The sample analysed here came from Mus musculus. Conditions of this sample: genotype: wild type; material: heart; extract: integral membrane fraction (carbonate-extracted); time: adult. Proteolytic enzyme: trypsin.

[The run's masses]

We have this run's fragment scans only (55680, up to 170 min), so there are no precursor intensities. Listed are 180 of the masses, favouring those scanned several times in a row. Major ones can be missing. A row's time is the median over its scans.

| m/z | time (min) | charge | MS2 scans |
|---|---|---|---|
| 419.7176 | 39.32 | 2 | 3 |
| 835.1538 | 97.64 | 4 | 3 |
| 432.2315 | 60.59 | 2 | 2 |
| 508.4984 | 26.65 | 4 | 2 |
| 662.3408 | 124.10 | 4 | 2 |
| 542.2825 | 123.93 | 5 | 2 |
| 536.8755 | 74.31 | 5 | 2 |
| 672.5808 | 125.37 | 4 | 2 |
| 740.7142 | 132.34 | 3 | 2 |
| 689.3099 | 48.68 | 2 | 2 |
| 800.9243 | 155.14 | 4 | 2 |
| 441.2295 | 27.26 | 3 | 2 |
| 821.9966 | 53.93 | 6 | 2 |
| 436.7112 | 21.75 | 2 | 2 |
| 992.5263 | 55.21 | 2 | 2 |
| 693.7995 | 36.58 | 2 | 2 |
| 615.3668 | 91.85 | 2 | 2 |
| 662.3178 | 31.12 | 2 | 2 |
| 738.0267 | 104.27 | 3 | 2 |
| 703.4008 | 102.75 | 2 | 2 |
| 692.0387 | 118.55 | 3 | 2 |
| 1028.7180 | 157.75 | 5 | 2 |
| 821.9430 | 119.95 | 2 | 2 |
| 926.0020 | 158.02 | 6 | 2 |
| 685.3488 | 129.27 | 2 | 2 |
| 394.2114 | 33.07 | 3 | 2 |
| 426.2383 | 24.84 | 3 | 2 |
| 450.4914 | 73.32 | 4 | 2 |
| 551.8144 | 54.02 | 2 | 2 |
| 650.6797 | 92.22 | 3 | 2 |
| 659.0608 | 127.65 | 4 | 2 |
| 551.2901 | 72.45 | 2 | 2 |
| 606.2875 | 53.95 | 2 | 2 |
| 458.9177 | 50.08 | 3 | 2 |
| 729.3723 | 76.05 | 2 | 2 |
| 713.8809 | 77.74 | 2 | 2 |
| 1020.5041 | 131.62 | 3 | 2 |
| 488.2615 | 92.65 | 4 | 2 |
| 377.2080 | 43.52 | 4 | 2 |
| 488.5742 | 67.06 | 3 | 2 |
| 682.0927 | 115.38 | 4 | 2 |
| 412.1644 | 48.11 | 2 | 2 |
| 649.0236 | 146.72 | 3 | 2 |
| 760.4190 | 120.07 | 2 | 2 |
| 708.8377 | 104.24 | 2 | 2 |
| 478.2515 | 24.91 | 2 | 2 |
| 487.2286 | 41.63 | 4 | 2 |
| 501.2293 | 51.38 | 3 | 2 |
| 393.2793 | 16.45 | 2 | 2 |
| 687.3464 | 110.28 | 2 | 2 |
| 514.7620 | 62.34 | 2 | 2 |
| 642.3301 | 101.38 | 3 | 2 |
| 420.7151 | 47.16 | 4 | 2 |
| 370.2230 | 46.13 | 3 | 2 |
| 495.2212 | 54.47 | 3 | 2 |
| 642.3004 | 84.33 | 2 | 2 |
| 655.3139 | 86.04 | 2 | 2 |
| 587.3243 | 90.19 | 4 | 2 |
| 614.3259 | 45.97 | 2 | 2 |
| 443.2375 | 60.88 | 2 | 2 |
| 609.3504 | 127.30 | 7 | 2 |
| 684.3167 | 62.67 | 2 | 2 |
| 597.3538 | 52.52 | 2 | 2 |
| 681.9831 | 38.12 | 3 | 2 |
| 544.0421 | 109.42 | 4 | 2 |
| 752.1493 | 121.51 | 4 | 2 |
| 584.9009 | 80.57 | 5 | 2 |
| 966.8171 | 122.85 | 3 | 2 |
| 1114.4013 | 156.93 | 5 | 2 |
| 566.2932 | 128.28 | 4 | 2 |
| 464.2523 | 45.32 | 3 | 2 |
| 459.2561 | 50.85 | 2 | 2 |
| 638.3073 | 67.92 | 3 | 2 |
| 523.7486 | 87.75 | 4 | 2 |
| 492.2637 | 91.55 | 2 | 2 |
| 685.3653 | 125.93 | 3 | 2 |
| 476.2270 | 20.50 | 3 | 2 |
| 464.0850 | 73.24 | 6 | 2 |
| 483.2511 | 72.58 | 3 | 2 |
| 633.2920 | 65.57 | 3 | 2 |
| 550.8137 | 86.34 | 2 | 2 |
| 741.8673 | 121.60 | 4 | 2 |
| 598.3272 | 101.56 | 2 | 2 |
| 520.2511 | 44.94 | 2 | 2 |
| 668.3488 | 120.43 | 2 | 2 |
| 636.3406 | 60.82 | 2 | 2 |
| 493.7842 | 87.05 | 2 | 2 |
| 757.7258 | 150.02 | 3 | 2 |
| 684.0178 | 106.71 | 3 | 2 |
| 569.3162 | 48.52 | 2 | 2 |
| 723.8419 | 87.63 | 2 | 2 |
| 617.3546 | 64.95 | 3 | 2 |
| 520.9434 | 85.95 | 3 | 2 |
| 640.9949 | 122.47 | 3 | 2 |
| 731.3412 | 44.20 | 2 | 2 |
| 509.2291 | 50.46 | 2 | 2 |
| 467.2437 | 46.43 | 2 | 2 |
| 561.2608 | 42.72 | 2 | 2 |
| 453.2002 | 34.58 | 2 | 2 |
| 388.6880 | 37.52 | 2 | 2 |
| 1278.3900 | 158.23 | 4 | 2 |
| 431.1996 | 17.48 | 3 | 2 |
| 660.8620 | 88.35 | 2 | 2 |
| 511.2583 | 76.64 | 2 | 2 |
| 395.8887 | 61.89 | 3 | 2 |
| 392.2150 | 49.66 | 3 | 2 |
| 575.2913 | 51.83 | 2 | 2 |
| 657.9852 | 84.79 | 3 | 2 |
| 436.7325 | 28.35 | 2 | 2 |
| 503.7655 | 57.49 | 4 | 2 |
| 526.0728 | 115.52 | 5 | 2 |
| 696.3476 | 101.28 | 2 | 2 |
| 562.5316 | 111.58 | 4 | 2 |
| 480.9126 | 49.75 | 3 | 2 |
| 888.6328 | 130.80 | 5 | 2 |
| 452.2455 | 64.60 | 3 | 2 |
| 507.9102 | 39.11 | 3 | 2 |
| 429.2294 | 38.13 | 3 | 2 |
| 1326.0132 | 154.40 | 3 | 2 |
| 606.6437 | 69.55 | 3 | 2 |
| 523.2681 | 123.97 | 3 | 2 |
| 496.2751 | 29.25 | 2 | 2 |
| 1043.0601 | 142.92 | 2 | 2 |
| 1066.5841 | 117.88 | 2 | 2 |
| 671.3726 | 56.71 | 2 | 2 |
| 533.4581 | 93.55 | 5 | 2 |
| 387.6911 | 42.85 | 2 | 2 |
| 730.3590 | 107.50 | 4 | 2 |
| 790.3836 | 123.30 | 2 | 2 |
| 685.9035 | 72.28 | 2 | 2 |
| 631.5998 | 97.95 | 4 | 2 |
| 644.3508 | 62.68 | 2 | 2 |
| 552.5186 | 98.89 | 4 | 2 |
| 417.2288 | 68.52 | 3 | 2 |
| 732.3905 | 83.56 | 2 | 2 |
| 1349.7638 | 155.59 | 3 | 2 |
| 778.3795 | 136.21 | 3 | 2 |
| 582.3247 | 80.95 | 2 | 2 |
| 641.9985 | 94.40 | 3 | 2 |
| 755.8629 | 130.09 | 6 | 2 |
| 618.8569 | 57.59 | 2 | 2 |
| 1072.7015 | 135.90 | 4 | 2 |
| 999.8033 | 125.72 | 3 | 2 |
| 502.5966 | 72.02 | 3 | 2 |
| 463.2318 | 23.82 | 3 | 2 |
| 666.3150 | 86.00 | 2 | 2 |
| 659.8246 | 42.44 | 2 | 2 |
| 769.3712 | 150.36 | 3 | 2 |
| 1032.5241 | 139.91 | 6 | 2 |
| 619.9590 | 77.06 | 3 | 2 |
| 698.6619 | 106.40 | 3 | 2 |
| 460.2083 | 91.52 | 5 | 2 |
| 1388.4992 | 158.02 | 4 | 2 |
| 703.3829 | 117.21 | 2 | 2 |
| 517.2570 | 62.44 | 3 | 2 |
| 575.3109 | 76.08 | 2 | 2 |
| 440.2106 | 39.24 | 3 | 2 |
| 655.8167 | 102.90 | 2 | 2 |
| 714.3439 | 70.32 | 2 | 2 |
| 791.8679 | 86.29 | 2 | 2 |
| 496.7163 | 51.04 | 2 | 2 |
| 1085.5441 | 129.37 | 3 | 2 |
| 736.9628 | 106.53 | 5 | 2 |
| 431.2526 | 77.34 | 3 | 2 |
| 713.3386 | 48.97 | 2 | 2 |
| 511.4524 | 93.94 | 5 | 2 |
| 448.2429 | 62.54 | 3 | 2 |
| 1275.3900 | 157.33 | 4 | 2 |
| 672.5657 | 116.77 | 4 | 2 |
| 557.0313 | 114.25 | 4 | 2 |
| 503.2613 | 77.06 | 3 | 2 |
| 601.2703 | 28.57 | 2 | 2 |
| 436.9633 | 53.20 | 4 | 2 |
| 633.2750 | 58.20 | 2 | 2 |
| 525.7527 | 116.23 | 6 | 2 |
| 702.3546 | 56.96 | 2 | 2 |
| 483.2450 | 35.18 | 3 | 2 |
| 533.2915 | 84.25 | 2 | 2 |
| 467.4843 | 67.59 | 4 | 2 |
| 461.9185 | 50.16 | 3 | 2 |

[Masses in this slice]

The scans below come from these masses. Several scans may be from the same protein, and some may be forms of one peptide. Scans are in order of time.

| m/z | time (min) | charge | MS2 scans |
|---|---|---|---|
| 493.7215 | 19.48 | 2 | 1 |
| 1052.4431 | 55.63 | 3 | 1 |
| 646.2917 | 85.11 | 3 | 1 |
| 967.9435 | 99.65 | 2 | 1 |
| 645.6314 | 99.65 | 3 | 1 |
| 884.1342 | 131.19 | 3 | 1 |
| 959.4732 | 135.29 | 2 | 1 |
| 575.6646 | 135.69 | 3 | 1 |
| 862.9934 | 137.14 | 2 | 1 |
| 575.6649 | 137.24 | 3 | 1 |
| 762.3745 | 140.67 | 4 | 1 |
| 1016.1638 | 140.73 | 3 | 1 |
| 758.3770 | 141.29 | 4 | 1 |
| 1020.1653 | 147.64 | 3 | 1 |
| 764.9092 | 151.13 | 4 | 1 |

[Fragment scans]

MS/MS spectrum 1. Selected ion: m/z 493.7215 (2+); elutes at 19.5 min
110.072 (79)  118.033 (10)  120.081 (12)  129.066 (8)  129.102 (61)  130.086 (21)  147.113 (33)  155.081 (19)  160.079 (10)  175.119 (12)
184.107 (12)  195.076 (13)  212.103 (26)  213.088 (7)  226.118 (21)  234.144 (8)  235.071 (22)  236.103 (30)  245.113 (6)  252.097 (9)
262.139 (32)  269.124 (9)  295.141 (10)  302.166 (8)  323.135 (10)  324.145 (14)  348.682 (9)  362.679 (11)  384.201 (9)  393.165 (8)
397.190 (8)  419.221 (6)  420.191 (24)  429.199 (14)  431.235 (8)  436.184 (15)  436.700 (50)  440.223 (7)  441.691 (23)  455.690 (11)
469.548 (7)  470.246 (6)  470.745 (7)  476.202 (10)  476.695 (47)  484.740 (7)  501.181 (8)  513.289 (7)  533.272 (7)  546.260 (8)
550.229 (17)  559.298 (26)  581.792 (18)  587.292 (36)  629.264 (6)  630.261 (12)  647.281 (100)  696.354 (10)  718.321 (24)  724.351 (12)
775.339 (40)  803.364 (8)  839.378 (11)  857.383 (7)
Peak annotations:
y1	147.113
y2	262.139
y3	436.184
y4	550.229
y5	647.281
y5^2	324.145
y6	718.321
y7	775.339
y8^2	436.700
b2	212.103
b3	269.124
y1-H2O	129.102
y1-NH3	130.086
y2-NH3	245.113
y5-H2O	629.264
y5-NH3	630.261
b2-NH3	195.076
b3-NH3	252.097
b4-NH3	323.135
b5-NH3	420.191
a2	184.107
internal GA	129.066
internal PG	155.081
internal PGA	226.118
Peptide matches:
1. NPGAPNC[Propionamide]DK (90%)
Source protein: Sarcalumenin (Srl, Q7TQ48)

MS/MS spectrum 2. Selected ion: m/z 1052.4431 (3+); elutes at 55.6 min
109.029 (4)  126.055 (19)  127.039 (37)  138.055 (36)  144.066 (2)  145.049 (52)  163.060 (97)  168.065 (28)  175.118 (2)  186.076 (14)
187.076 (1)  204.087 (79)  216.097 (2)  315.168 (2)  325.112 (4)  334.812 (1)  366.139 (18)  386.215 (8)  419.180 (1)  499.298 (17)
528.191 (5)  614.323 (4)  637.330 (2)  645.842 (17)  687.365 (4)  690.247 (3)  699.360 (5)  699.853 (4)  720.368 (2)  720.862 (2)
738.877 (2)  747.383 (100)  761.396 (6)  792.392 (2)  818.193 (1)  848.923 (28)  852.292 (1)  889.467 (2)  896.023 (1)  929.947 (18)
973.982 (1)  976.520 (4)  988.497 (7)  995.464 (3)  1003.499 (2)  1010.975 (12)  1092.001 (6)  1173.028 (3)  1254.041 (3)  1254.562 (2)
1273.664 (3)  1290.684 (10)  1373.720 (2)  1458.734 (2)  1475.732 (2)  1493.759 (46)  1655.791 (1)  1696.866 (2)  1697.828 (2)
Peak annotations:
y1	175.118
y3	386.215
y4	499.298
y5	614.323
y6	761.396
y8	976.520
b2	216.097
b3	315.168
b7	792.392
ox HexNAc fragment	138.055
ox HexNAc fragment	144.066
ox HexNAc-2H2O	168.065
ox HexNAc-H2O	186.076
ox HexNAc	204.087
ox HexHexNAc	366.139
ox Hex2HexNAc	528.191
Y0^2	645.842
Y1^2	747.383
Y2^2	848.923
Y3^2	929.947
Y4^2	1010.975
Y5^2	1092.001
Y0	1290.684
Y1	1493.759
Y2	1696.866
Peptide matches:
1. TN[Glycan:HexNAc2Hex9]VSKFDLPNR (90%)
Source protein: Sarcalumenin (Srl, Q7TQ48)

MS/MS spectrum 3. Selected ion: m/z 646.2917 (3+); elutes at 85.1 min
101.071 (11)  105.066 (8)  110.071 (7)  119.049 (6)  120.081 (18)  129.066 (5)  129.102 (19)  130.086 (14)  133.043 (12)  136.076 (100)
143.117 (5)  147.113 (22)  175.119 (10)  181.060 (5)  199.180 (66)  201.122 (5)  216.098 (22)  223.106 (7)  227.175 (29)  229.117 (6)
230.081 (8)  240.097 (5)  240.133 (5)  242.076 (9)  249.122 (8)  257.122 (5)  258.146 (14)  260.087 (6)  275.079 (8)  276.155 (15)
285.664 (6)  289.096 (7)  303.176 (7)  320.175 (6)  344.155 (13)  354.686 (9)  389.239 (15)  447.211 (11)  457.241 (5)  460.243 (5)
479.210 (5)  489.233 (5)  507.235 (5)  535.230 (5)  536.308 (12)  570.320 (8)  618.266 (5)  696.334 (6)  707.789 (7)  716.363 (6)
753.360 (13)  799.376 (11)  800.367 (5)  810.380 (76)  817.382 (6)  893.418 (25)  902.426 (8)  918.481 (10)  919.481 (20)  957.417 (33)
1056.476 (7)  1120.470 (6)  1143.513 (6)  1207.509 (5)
Peak annotations:
y1	147.113
y2	276.155
y3	389.239
y4	536.308
y5	696.334
y6	753.360
y7	810.380
y8	957.417
y8^2	479.210
y9	1120.470
y10	1207.509
b2	227.175
b5	570.320
b7	817.382
y1-H2O	129.102
y1-NH3	130.086
y2-H2O	258.146
y8-CH4SO	893.418
y8-CH4SO^2	447.211
y9-CH4SO	1056.476
y10-CH4SO	1143.513
b7-H2O	799.376
b7-NH3	800.367
a2	199.180
internal LS	201.122
internal SQ	216.098
internal QQ	257.122
internal GGC[Carbamidomethyl]	275.079
internal QC[Carbamidomethyl]	289.096
internal SQQ	344.155
internal LSQQ	457.241
imm Q	101.071
imm F	120.081
imm C(cam)	133.043
imm Y	136.076
Peptide matches:
1. LLSQQC[Carbamidomethyl]SYM[Oxidation]GGC[Carbamidomethyl]FLEK (99%)
Source protein: Sarcalumenin (Srl, Q7TQ48)

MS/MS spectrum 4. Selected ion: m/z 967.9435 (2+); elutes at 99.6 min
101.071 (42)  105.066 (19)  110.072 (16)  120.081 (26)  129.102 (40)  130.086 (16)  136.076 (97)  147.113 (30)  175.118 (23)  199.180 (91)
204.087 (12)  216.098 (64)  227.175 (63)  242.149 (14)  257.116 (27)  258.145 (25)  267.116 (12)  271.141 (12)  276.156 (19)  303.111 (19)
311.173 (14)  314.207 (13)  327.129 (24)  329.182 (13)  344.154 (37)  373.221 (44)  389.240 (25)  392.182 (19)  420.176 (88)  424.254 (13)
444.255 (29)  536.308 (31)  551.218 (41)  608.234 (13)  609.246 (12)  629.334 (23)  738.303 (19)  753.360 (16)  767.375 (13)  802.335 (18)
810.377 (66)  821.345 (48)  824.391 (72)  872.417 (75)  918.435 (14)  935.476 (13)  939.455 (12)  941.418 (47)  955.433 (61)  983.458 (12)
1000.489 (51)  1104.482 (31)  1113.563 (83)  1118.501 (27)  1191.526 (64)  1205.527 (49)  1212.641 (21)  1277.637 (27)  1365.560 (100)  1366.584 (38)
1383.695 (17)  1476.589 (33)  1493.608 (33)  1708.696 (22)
Compared with scan 3, this peptide measures about 1.98 Da lighter. Shared peaks include scan 3's b2, y1, y2, y3, y4, y6 and y7.
Peak annotations:
y1	147.113
y2	276.156
y3	389.240
y4	536.308
y6	753.360
y7	810.377
y8	941.418
y9	1104.482
y10	1191.526
y11	1365.560
y12	1493.608
y14	1708.696
b2	227.175
b3	314.207
y1-H2O	129.102
y1-NH3	130.086
y2-H2O	258.145
y12-NH3	1476.589
y12-H2O^2	738.303
y13-H2O^2	802.335
b4-H2O	424.254
a2	199.180
internal SQ	216.098
internal QC[Propionamide]	303.111
internal LSQ-H2O	311.173
internal LSQ	329.182
internal SQQ	344.154
imm Q	101.071
imm F	120.081
imm Y	136.076
Peptide matches:
1. LLSQQC[Propionamide]SYMGGC[Carbamidomethyl]FLEK (90%)
Source protein: Sarcalumenin (Srl, Q7TQ48)

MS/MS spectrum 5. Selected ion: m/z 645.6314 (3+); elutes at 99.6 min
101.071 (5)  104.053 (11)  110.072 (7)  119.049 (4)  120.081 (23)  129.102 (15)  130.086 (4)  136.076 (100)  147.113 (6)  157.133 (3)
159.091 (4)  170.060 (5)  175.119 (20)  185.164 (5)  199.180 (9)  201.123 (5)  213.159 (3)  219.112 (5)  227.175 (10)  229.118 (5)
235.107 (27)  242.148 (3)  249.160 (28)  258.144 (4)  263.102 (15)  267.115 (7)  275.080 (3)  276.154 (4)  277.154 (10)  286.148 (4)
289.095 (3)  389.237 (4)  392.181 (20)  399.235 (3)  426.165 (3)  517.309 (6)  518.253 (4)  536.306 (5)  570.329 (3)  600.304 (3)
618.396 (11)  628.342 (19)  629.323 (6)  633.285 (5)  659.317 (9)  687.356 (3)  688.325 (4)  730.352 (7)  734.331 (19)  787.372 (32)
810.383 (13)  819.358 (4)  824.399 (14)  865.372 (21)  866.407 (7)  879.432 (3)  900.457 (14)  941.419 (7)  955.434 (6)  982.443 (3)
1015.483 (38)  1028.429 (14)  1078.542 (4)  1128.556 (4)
Same neutral mass as scan 4, at another charge and at about the same time. A modification may sit on another residue here, which would move the fragments between the two sites. Shared peaks include that scan's b2, y1, y2, y3 and y4.
Peak annotations:
y1	147.113
y2	276.154
y3	389.237
y4	536.306
y7	824.399
y8	955.434
b2	227.175
b5	570.329
b6	730.352
y1-H2O	129.102
y1-NH3	130.086
y2-H2O	258.144
a2	199.180
internal GGC[Propionamide]	289.095
imm Q	101.071
imm M	104.053
imm F	120.081
imm Y	136.076
Peptide matches:
1. LLSQQC[Carbamidomethyl]SYMGGC[Propionamide]FLEK (70%)
2. something unlisted (30%)
Source protein: Sarcalumenin (Srl, Q7TQ48), if the peptide is right

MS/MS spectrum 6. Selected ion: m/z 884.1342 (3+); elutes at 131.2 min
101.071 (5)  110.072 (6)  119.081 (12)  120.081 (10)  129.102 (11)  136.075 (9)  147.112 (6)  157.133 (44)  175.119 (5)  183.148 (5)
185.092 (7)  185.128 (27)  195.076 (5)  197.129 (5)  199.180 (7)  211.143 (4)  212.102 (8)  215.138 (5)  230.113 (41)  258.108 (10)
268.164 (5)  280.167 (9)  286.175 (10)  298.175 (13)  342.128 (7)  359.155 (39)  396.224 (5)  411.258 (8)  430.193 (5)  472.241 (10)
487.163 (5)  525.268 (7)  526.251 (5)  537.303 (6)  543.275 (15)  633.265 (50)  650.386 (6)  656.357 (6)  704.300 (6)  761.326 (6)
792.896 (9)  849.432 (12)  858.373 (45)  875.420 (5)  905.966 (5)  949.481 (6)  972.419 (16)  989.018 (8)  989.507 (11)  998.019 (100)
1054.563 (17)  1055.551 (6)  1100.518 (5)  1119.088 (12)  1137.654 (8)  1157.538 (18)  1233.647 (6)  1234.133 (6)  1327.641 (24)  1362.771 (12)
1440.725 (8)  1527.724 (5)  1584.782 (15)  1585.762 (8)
Peak annotations:
y1	147.112
y5	633.265
y6	704.300
y7	761.326
y8	858.373
y9	972.419
y10	1100.518
y11	1157.538
y13	1327.641
y14	1440.725
y16	1584.782
y16^2	792.896
y17^2	849.432
y18^2	905.966
y19^2	949.481
y20^2	998.019
y21^2	1054.563
y22^2	1119.088
y24^2	1233.647
b2	185.128
b3	286.175
b5	543.275
b6	656.357
y1-H2O	129.102
y20-H2O^2	989.018
y20-NH3^2	989.507
b3-H2O	268.164
b4-H2O	396.224
b5-H2O	525.268
b5-NH3	526.251
b14-H2O	1362.771
a2	157.133
internal LP-CO	183.148
internal PS	185.092
internal IT-H2O	197.129
internal LP	211.143
internal NP	212.102
internal IT	215.138
internal TQ	230.113
internal QE	258.108
internal LPS-H2O	280.167
internal LPS	298.175
internal TQE	359.155
internal LPSL	411.258
internal ITQE	472.241
internal PNC[Carbamidomethyl]D	487.163
imm Q	101.071
Peptide matches:
1. AITQELPSLLGSIGLGKNPGAPNC[Carbamidomethyl]DK (99%)
Source protein: Sarcalumenin (Srl, Q7TQ48)

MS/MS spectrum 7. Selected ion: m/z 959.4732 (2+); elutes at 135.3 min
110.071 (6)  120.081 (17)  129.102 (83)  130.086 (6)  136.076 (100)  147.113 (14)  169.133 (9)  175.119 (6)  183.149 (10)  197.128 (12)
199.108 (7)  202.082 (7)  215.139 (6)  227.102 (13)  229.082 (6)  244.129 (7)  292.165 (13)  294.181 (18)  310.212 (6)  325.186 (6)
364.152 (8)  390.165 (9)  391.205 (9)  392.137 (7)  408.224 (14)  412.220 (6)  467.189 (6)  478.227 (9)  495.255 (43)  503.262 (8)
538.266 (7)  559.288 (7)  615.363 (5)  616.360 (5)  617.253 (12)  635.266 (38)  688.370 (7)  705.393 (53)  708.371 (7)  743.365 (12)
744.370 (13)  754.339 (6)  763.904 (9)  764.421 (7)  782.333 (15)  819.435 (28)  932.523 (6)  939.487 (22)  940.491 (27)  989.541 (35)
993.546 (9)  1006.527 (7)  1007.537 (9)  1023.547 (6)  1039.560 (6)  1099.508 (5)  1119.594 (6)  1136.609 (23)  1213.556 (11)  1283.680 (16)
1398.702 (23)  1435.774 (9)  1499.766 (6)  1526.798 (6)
Peak annotations:
y1	147.113
y2	294.181
y3	408.224
y4	495.255
y6	705.393
y7	819.435
y8	932.523
y9	989.541
y10	1136.609
y11	1283.680
y12	1398.702
y13	1526.798
y13^2	763.904
b2	229.082
b5	635.266
b6	782.333
b9	1099.508
b10	1213.556
y1-H2O	129.102
y1-NH3	130.086
y4-NH3	478.227
y6-NH3	688.370
b5-H2O	617.253
a3	364.152
a6	754.339
internal SN	202.082
internal KD	244.129
internal YK	292.165
internal INP	325.186
internal NPIS	412.220
internal DFFG	467.189
internal KDFF	538.266
internal PISNF	559.288
imm F	120.081
imm Y	136.076
Peptide matches:
1. [Formyl]-EAYKDFFGINPISNFK (90%)
Source protein: Sarcalumenin (Srl, Q7TQ48)

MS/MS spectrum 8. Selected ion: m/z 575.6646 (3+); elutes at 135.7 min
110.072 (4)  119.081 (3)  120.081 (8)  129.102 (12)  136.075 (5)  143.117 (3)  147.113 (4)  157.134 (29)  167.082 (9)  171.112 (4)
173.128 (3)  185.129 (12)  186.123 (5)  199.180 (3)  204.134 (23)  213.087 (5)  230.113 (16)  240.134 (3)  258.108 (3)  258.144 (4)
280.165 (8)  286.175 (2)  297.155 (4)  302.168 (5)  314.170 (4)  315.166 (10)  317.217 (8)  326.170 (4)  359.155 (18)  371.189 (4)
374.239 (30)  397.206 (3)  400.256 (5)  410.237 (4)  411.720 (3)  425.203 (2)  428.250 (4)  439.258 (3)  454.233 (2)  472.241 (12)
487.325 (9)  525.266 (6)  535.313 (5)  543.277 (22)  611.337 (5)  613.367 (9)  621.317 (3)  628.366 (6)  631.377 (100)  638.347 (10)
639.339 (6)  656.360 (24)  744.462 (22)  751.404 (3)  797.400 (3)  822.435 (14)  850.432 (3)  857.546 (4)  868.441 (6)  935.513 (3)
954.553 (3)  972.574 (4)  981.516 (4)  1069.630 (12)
Against scan 6, this peptide measures about 925.41 Da lighter. The peaks in common include that scan's b2, b3, b5, b6 and y1. Moved by the same mass, divided by the ion's charge: that scan's y20^2 to 535.313 (y11^2 here).
Peak annotations:
y1	147.113
y2	204.134
y3	317.217
y4	374.239
y5	487.325
y7	631.377
y8	744.462
y9	857.546
y10	972.574
y11	1069.630
y11^2	535.313
b2	185.129
b3	286.175
b5	543.277
b6	656.360
b8	868.441
b9	981.516
y1-H2O	129.102
y2-H2O	186.123
y7-H2O	613.367
y10-H2O	954.553
b4-NH3	397.206
b5-H2O	525.266
b6-H2O	638.347
b6-NH3	639.339
b8-H2O	850.432
a2	157.134
a6	628.366
internal LG-CO	143.117
internal LG	171.112
internal PS[Formyl]	213.087
internal TQ	230.113
internal LGS-H2O	240.134
internal QE	258.108
internal LGS	258.144
internal GSIG	315.166
internal LPS[Formyl]	326.170
internal TQE	359.155
internal QEL	371.189
internal LPS[Formyl]L	439.258
internal ITQE	472.241
Peptide matches:
1. AITQELPS[Formyl]LLGSIGLGK (90%)
Source protein: Sarcalumenin (Srl, Q7TQ48)

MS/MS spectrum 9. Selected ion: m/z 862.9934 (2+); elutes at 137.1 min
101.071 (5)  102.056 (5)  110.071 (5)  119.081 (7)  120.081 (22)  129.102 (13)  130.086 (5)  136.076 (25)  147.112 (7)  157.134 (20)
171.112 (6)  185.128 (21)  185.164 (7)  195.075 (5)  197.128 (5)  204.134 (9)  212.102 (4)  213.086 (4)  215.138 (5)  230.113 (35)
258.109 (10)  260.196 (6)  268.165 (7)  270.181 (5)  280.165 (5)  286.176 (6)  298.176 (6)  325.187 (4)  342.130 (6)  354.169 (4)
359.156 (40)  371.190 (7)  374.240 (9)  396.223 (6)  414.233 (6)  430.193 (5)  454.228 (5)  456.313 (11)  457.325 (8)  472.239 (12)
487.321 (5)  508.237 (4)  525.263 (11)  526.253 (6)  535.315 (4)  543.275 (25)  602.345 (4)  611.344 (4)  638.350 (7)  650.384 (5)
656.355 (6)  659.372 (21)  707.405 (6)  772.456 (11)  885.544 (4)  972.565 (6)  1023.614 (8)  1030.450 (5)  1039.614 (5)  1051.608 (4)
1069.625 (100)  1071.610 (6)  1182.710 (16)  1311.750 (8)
Same neutral mass as scan 8, in a different charge state. A modification may sit on another residue here, which would move the fragments between the two sites. Shared peaks include scan 8's b6, y1, y2, y4, y5, y10, y11 and y11^2.
Peak annotations:
y1	147.112
y2	204.134
y4	374.240
y5	487.321
y6	602.345
y7	659.372
y8	772.456
y9	885.544
y10	972.565
y11	1069.625
y11^2	535.315
y12	1182.710
y13	1311.750
b2	185.128
b3	286.176
b4	414.233
b5	543.275
b6	656.355
y1-H2O	129.102
y1-NH3	130.086
y11-H2O	1051.608
b3-H2O	268.165
b4-H2O	396.223
b5-H2O	525.263
b5-NH3	526.253
b6-H2O	638.350
a2	157.134
internal LG	171.112
internal IT-H2O	197.128
internal TQ-H2O	212.102
internal IT	215.138
internal TQ	230.113
internal QE	258.109
internal LPS-H2O	280.165
internal LPS	298.176
internal TQE	359.156
internal QEL	371.190
internal ITQE	472.239
imm Q	101.071
imm E	102.056
Peptide matches:
1. AITQELPSLLGS[Formyl]IGLGK (90%)
Source protein: Sarcalumenin (Srl, Q7TQ48)

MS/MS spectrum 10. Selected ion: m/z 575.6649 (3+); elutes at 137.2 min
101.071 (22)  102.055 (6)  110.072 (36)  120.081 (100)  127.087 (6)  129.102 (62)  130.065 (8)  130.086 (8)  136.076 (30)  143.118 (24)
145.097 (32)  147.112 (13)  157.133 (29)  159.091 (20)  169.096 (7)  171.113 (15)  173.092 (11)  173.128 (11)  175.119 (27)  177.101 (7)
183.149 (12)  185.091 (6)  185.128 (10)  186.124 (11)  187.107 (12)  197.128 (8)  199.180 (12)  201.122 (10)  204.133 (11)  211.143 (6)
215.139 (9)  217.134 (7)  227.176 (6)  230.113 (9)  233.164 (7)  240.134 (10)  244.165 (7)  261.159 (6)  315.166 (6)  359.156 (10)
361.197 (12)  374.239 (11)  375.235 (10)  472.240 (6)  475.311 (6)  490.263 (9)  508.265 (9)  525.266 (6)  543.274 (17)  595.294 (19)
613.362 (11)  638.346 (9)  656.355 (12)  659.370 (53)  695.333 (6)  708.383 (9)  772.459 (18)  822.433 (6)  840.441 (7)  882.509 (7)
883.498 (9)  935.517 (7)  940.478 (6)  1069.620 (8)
Same neutral mass as scan 9, at another charge and at about the same time. Shared peaks include scan 9's b5, b6, y1, y2, y4, y7, y8 and y11.
Peak annotations:
y1	147.112
y2	204.133
y4	374.239
y5^2	244.165
y7	659.370
y8	772.459
y11	1069.620
b2	185.128
b5	543.274
b6	656.355
b8	840.441
y1-H2O	129.102
y1-NH3	130.086
y2-H2O	186.124
y2-NH3	187.107
b5-H2O	525.266
b6-H2O	638.346
b8-H2O	822.433
b9-H2O	935.517
a2	157.133
internal TQE	359.156
internal ITQE	472.240
imm Q	101.071
imm E	102.055
Peptide matches:
1. AITQELPSLLGS[Formyl]IGLGK (85%)
2. something unlisted (15%)
Source protein: Sarcalumenin (Srl, Q7TQ48)

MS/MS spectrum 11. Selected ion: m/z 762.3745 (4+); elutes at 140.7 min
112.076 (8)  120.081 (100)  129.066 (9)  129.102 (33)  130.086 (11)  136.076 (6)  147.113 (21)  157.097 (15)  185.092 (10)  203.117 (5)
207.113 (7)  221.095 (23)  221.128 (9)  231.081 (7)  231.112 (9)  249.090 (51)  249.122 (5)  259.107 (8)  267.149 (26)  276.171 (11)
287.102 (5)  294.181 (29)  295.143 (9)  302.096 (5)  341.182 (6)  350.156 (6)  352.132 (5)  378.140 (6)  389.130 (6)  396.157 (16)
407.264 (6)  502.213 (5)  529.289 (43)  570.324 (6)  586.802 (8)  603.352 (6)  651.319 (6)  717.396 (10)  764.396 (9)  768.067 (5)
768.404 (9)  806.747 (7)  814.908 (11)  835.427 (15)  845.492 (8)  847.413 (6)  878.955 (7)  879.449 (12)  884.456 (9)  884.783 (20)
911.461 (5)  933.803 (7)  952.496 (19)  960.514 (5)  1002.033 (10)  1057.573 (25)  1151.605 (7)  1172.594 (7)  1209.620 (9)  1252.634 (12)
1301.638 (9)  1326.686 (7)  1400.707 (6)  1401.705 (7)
Peak annotations:
y1	147.113
y2	294.181
y3	407.264
y4	570.324
y5	717.396
y6	845.492
y7	960.514
y8	1057.573
y8^2	529.289
y9	1172.594
y9^2	586.802
y10	1301.638
y10^2	651.319
y11	1400.707
y13^2	814.908
y14^2	878.955
y15^2	952.496
y16^2	1002.033
y19^2	1151.605
y19^3	768.067
y21^2	1252.634
y21^3	835.427
y22^3	884.456
b2	249.090
b3	396.157
y1-H2O	129.102
y1-NH3	130.086
y2-H2O	276.171
b2-CH4SO	185.092
b2-H2O	231.081
a2	221.095
internal TF-CO	221.128
internal TF-H2O	231.112
internal TF	249.122
internal FF-CO	267.149
internal FF	295.143
internal DGE	302.096
internal PDK	341.182
internal SDGE	389.130
internal PDKFYI	764.396
imm F	120.081
imm Y	136.076
y19^3 M+1	768.404
y14^2 M+1	879.449
y22^3 M+1	884.783
y11 M+1	1401.705
Peptide matches:
1. M[Oxidation]TFFSDGELVFKDIVEDPDKFYIFK (99%)
Source protein: Sarcalumenin (Srl, Q7TQ48)

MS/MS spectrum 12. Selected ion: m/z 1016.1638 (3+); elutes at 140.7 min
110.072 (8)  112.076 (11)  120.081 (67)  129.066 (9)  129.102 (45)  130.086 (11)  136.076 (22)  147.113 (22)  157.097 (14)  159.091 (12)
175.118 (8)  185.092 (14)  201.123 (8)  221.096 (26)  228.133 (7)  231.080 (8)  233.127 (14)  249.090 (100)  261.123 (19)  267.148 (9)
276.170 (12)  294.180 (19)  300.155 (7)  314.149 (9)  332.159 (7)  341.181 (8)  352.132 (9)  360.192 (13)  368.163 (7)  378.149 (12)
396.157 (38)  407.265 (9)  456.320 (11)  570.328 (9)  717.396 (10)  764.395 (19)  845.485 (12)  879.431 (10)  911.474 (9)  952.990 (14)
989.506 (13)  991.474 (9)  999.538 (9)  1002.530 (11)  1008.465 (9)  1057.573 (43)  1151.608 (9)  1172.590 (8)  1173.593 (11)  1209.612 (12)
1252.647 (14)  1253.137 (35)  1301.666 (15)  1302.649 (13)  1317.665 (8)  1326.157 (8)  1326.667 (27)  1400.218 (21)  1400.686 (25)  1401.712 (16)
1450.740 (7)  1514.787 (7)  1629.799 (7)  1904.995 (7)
Same neutral mass as scan 11, at another charge and at about the same time. The peaks in common include scan 11's y4, y5, y6, y8, y9, y11, y19^2 and y21^2.
Peak annotations:
y1	147.113
y2	294.180
y3	407.265
y4	570.328
y5	717.396
y6	845.485
y8	1057.573
y9	1172.590
y11	1400.686
y19^2	1151.608
y21^2	1252.647
y22^2	1326.157
b2	249.090
b3	396.157
y1-H2O	129.102
y1-NH3	130.086
y2-H2O	276.170
y22-NH3^2	1317.665
b2-CH4SO	185.092
b2-H2O	231.080
b3-CH4SO	332.159
b3-H2O	378.149
a2	221.096
a3	368.163
internal GEL	300.155
internal PDK	341.181
internal PDKFYI	764.395
imm F	120.081
imm Y	136.076
y9 M+1	1173.593
Peptide matches:
1. M[Oxidation]TFFSDGELVFKDIVEDPDKFYIFK (99%)
Source protein: Sarcalumenin (Srl, Q7TQ48)

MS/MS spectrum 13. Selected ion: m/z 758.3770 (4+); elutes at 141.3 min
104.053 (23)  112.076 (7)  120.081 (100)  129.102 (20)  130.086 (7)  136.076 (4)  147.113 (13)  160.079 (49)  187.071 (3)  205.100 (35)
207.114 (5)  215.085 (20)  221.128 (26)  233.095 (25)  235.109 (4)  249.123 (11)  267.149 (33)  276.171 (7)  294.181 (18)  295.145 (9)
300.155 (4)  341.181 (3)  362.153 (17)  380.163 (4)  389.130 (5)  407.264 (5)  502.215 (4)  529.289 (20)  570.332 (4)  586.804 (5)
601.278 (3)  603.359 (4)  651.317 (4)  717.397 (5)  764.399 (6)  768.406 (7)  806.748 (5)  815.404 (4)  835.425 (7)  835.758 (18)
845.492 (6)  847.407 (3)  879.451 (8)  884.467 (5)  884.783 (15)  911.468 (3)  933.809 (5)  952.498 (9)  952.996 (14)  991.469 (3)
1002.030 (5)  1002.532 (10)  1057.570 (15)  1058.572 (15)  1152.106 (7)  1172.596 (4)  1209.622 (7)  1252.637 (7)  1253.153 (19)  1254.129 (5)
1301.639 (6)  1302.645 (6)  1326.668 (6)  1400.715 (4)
Relative to scan 11, this peptide measures about 15.99 Da lighter. The peaks in common include scan 11's y9^2, y10, y10^2, y11, y15^2, y16^2, y21^2 and y21^3. Shifted by that mass: scan 11's b2 to 233.095, b3 to 380.163.
Peak annotations:
y1	147.113
y2	294.181
y3	407.264
y4	570.332
y5	717.397
y6	845.492
y8	1057.570
y8^2	529.289
y9	1172.596
y9^2	586.804
y10	1301.639
y10^2	651.317
y11	1400.715
y15^2	952.498
y16^2	1002.030
y17^2	1058.572
y21^2	1252.637
y21^3	835.425
b2	233.095
b3	380.163
y1-H2O	129.102
y1-NH3	130.086
y2-H2O	276.171
b2-H2O	215.085
b3-H2O	362.153
a2	205.100
internal GE	187.071
internal FS-CO	207.114
internal TF-CO	221.128
internal FS	235.109
internal TF	249.123
internal FF-CO	267.149
internal FF	295.145
internal GEL	300.155
internal PDK	341.181
internal SDGE	389.130
internal PDKFYI	764.399
imm M	104.053
imm F	120.081
imm Y	136.076
y21^3 M+1	835.758
y15^2 M+1	952.996
y16^2 M+1	1002.532
y10 M+1	1302.645
Peptide matches:
1. MTFFSDGELVFKDIVEDPDKFYIFK (99%)
Source protein: Sarcalumenin (Srl, Q7TQ48)

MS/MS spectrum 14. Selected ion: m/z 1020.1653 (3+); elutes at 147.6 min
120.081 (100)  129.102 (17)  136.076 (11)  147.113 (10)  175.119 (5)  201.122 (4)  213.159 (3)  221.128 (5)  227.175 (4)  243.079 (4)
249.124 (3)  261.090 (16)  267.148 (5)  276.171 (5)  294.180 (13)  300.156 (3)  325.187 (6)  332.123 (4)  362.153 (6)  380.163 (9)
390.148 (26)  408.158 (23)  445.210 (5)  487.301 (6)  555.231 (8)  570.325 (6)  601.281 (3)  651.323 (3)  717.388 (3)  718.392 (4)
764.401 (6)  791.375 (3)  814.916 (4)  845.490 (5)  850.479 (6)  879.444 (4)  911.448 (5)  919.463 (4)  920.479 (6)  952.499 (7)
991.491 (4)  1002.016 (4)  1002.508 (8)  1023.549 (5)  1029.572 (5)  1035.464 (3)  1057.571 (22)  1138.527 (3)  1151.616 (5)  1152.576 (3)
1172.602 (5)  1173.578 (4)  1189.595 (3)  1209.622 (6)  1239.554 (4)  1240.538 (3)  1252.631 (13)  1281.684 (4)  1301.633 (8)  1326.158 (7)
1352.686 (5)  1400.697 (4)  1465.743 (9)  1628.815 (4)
Relative to scan 13, the neutral mass is about 28.00 Da heavier. The peaks in common include scan 13's y8, y9, y10, y10^2, y11, y15^2, y16^2 and y21^2. Shifted by that mass: that scan's b2 to 261.090, b3 to 408.158.
Peak annotations:
y1	147.113
y2	294.180
y4	570.325
y5	717.388
y6	845.490
y8	1057.571
y9	1172.602
y10	1301.633
y10^2	651.323
y11	1400.697
y13	1628.815
y13^2	814.916
y15^2	952.499
y16^2	1002.016
y19^2	1151.616
y21^2	1252.631
y22^2	1326.158
b2	261.090
b3	408.158
b4	555.231
b15^2	879.444
y1-H2O	129.102
y2-H2O	276.171
b2-H2O	243.079
b3-H2O	390.148
a3	380.163
internal LV	213.159
internal TF-CO	221.128
internal TF	249.124
internal GEL	300.156
internal PDKFYI	764.401
imm F	120.081
imm Y	136.076
Peptide matches:
1. [Formyl]-MTFFSDGELVFKDIVEDPDKFYIFK (70%)
2. MT[Formyl]FFSDGELVFKDIVEDPDKFYIFK (20%)
Localization is not certain.
Source protein: Sarcalumenin (Srl, Q7TQ48)

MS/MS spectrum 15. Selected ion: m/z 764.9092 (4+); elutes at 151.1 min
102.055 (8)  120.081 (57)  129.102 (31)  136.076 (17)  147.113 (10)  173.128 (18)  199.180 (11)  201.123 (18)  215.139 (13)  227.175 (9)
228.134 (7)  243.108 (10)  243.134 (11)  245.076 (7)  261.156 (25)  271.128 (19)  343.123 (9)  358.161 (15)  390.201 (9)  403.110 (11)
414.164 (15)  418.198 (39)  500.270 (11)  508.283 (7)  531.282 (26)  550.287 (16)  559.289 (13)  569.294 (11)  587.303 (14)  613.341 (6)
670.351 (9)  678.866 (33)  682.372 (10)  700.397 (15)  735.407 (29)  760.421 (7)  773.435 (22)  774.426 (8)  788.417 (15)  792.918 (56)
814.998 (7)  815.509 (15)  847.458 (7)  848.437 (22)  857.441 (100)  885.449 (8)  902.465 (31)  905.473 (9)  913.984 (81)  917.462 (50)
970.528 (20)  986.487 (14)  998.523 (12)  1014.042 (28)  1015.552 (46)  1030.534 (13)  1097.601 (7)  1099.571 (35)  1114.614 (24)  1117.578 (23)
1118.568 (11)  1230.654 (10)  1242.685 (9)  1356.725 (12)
Peak annotations:
y1	147.113
y2	261.156
y3	390.201
y6	773.435
y7	902.465
y8	1015.552
y8^2	508.283
y9	1114.614
y10	1242.685
y11	1356.725
y11^2	678.866
y12^2	735.407
y13^2	792.918
y14^2	857.441
y15^2	913.984
y16^2	970.528
y17^2	1014.042
b2	271.128
b3	418.198
b4	531.282
b6	788.417
b7	917.462
b8	1030.534
b9	1117.578
b9^2	559.289
b10	1230.654
y1-H2O	129.102
y7-NH3	885.449
y8-NH3	998.523
y9-NH3	1097.601
y11-NH3^2	670.351
y14-H2O^2	848.437
y15-NH3^2	905.473
b9-H2O	1099.571
b9-H2O^2	550.287
a2	243.134
a6	760.421
internal IS-CO	173.128
internal LL-CO	199.180
internal IS	201.123
internal LL	227.175
internal LN	228.134
internal NQ	243.108
internal ED	245.076
internal LED	358.161
internal LKEE	500.270
imm E	102.055
imm F	120.081
Peptide matches:
1. [Formyl]-ELFLKEEISLLEDLNQVIENRLENK (90%)
Source protein: Sarcalumenin (Srl, Q7TQ48)

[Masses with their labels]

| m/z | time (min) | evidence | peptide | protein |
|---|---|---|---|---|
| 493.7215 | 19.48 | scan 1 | NPGAPNC[Propionamide]DK | Srl |
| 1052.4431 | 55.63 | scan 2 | TN[Glycan:HexNAc2Hex9]VSKFDLPNR | Srl |
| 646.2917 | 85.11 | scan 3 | LLSQQC[Carbamidomethyl]SYM[Oxidation]GGC[Carbamidomethyl]FLEK | Srl |
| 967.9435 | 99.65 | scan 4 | LLSQQC[Propionamide]SYMGGC[Carbamidomethyl]FLEK | Srl |
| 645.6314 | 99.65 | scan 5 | LLSQQC[Carbamidomethyl]SYMGGC[Propionamide]FLEK (uncertain) | Srl, if the peptide is right |
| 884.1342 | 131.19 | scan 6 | AITQELPSLLGSIGLGKNPGAPNC[Carbamidomethyl]DK | Srl |
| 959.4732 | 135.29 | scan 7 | [Formyl]-EAYKDFFGINPISNFK | Srl |
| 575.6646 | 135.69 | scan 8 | AITQELPS[Formyl]LLGSIGLGK | Srl |
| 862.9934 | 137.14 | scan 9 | AITQELPSLLGS[Formyl]IGLGK | Srl |
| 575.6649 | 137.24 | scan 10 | AITQELPSLLGS[Formyl]IGLGK | Srl |
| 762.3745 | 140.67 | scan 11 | M[Oxidation]TFFSDGELVFKDIVEDPDKFYIFK | Srl |
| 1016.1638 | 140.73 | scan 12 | M[Oxidation]TFFSDGELVFKDIVEDPDKFYIFK | Srl |
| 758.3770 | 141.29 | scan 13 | MTFFSDGELVFKDIVEDPDKFYIFK | Srl |
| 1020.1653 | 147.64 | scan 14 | [Formyl]-MTFFSDGELVFKDIVEDPDKFYIFK (site uncertain) | Srl |
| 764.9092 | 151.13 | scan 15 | [Formyl]-ELFLKEEISLLEDLNQVIENRLENK | Srl |

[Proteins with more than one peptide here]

- Scans 1, 2, 3, 4, 6, 7, 8, 9, 10, 11, 12, 13, 14 and 15: 8 peptides of Sarcalumenin (Srl, Q7TQ48). These scans cover residues 304-328, 357-381, 387-429 and 433-458 of its 472 residues. Scan 5 may belong here too.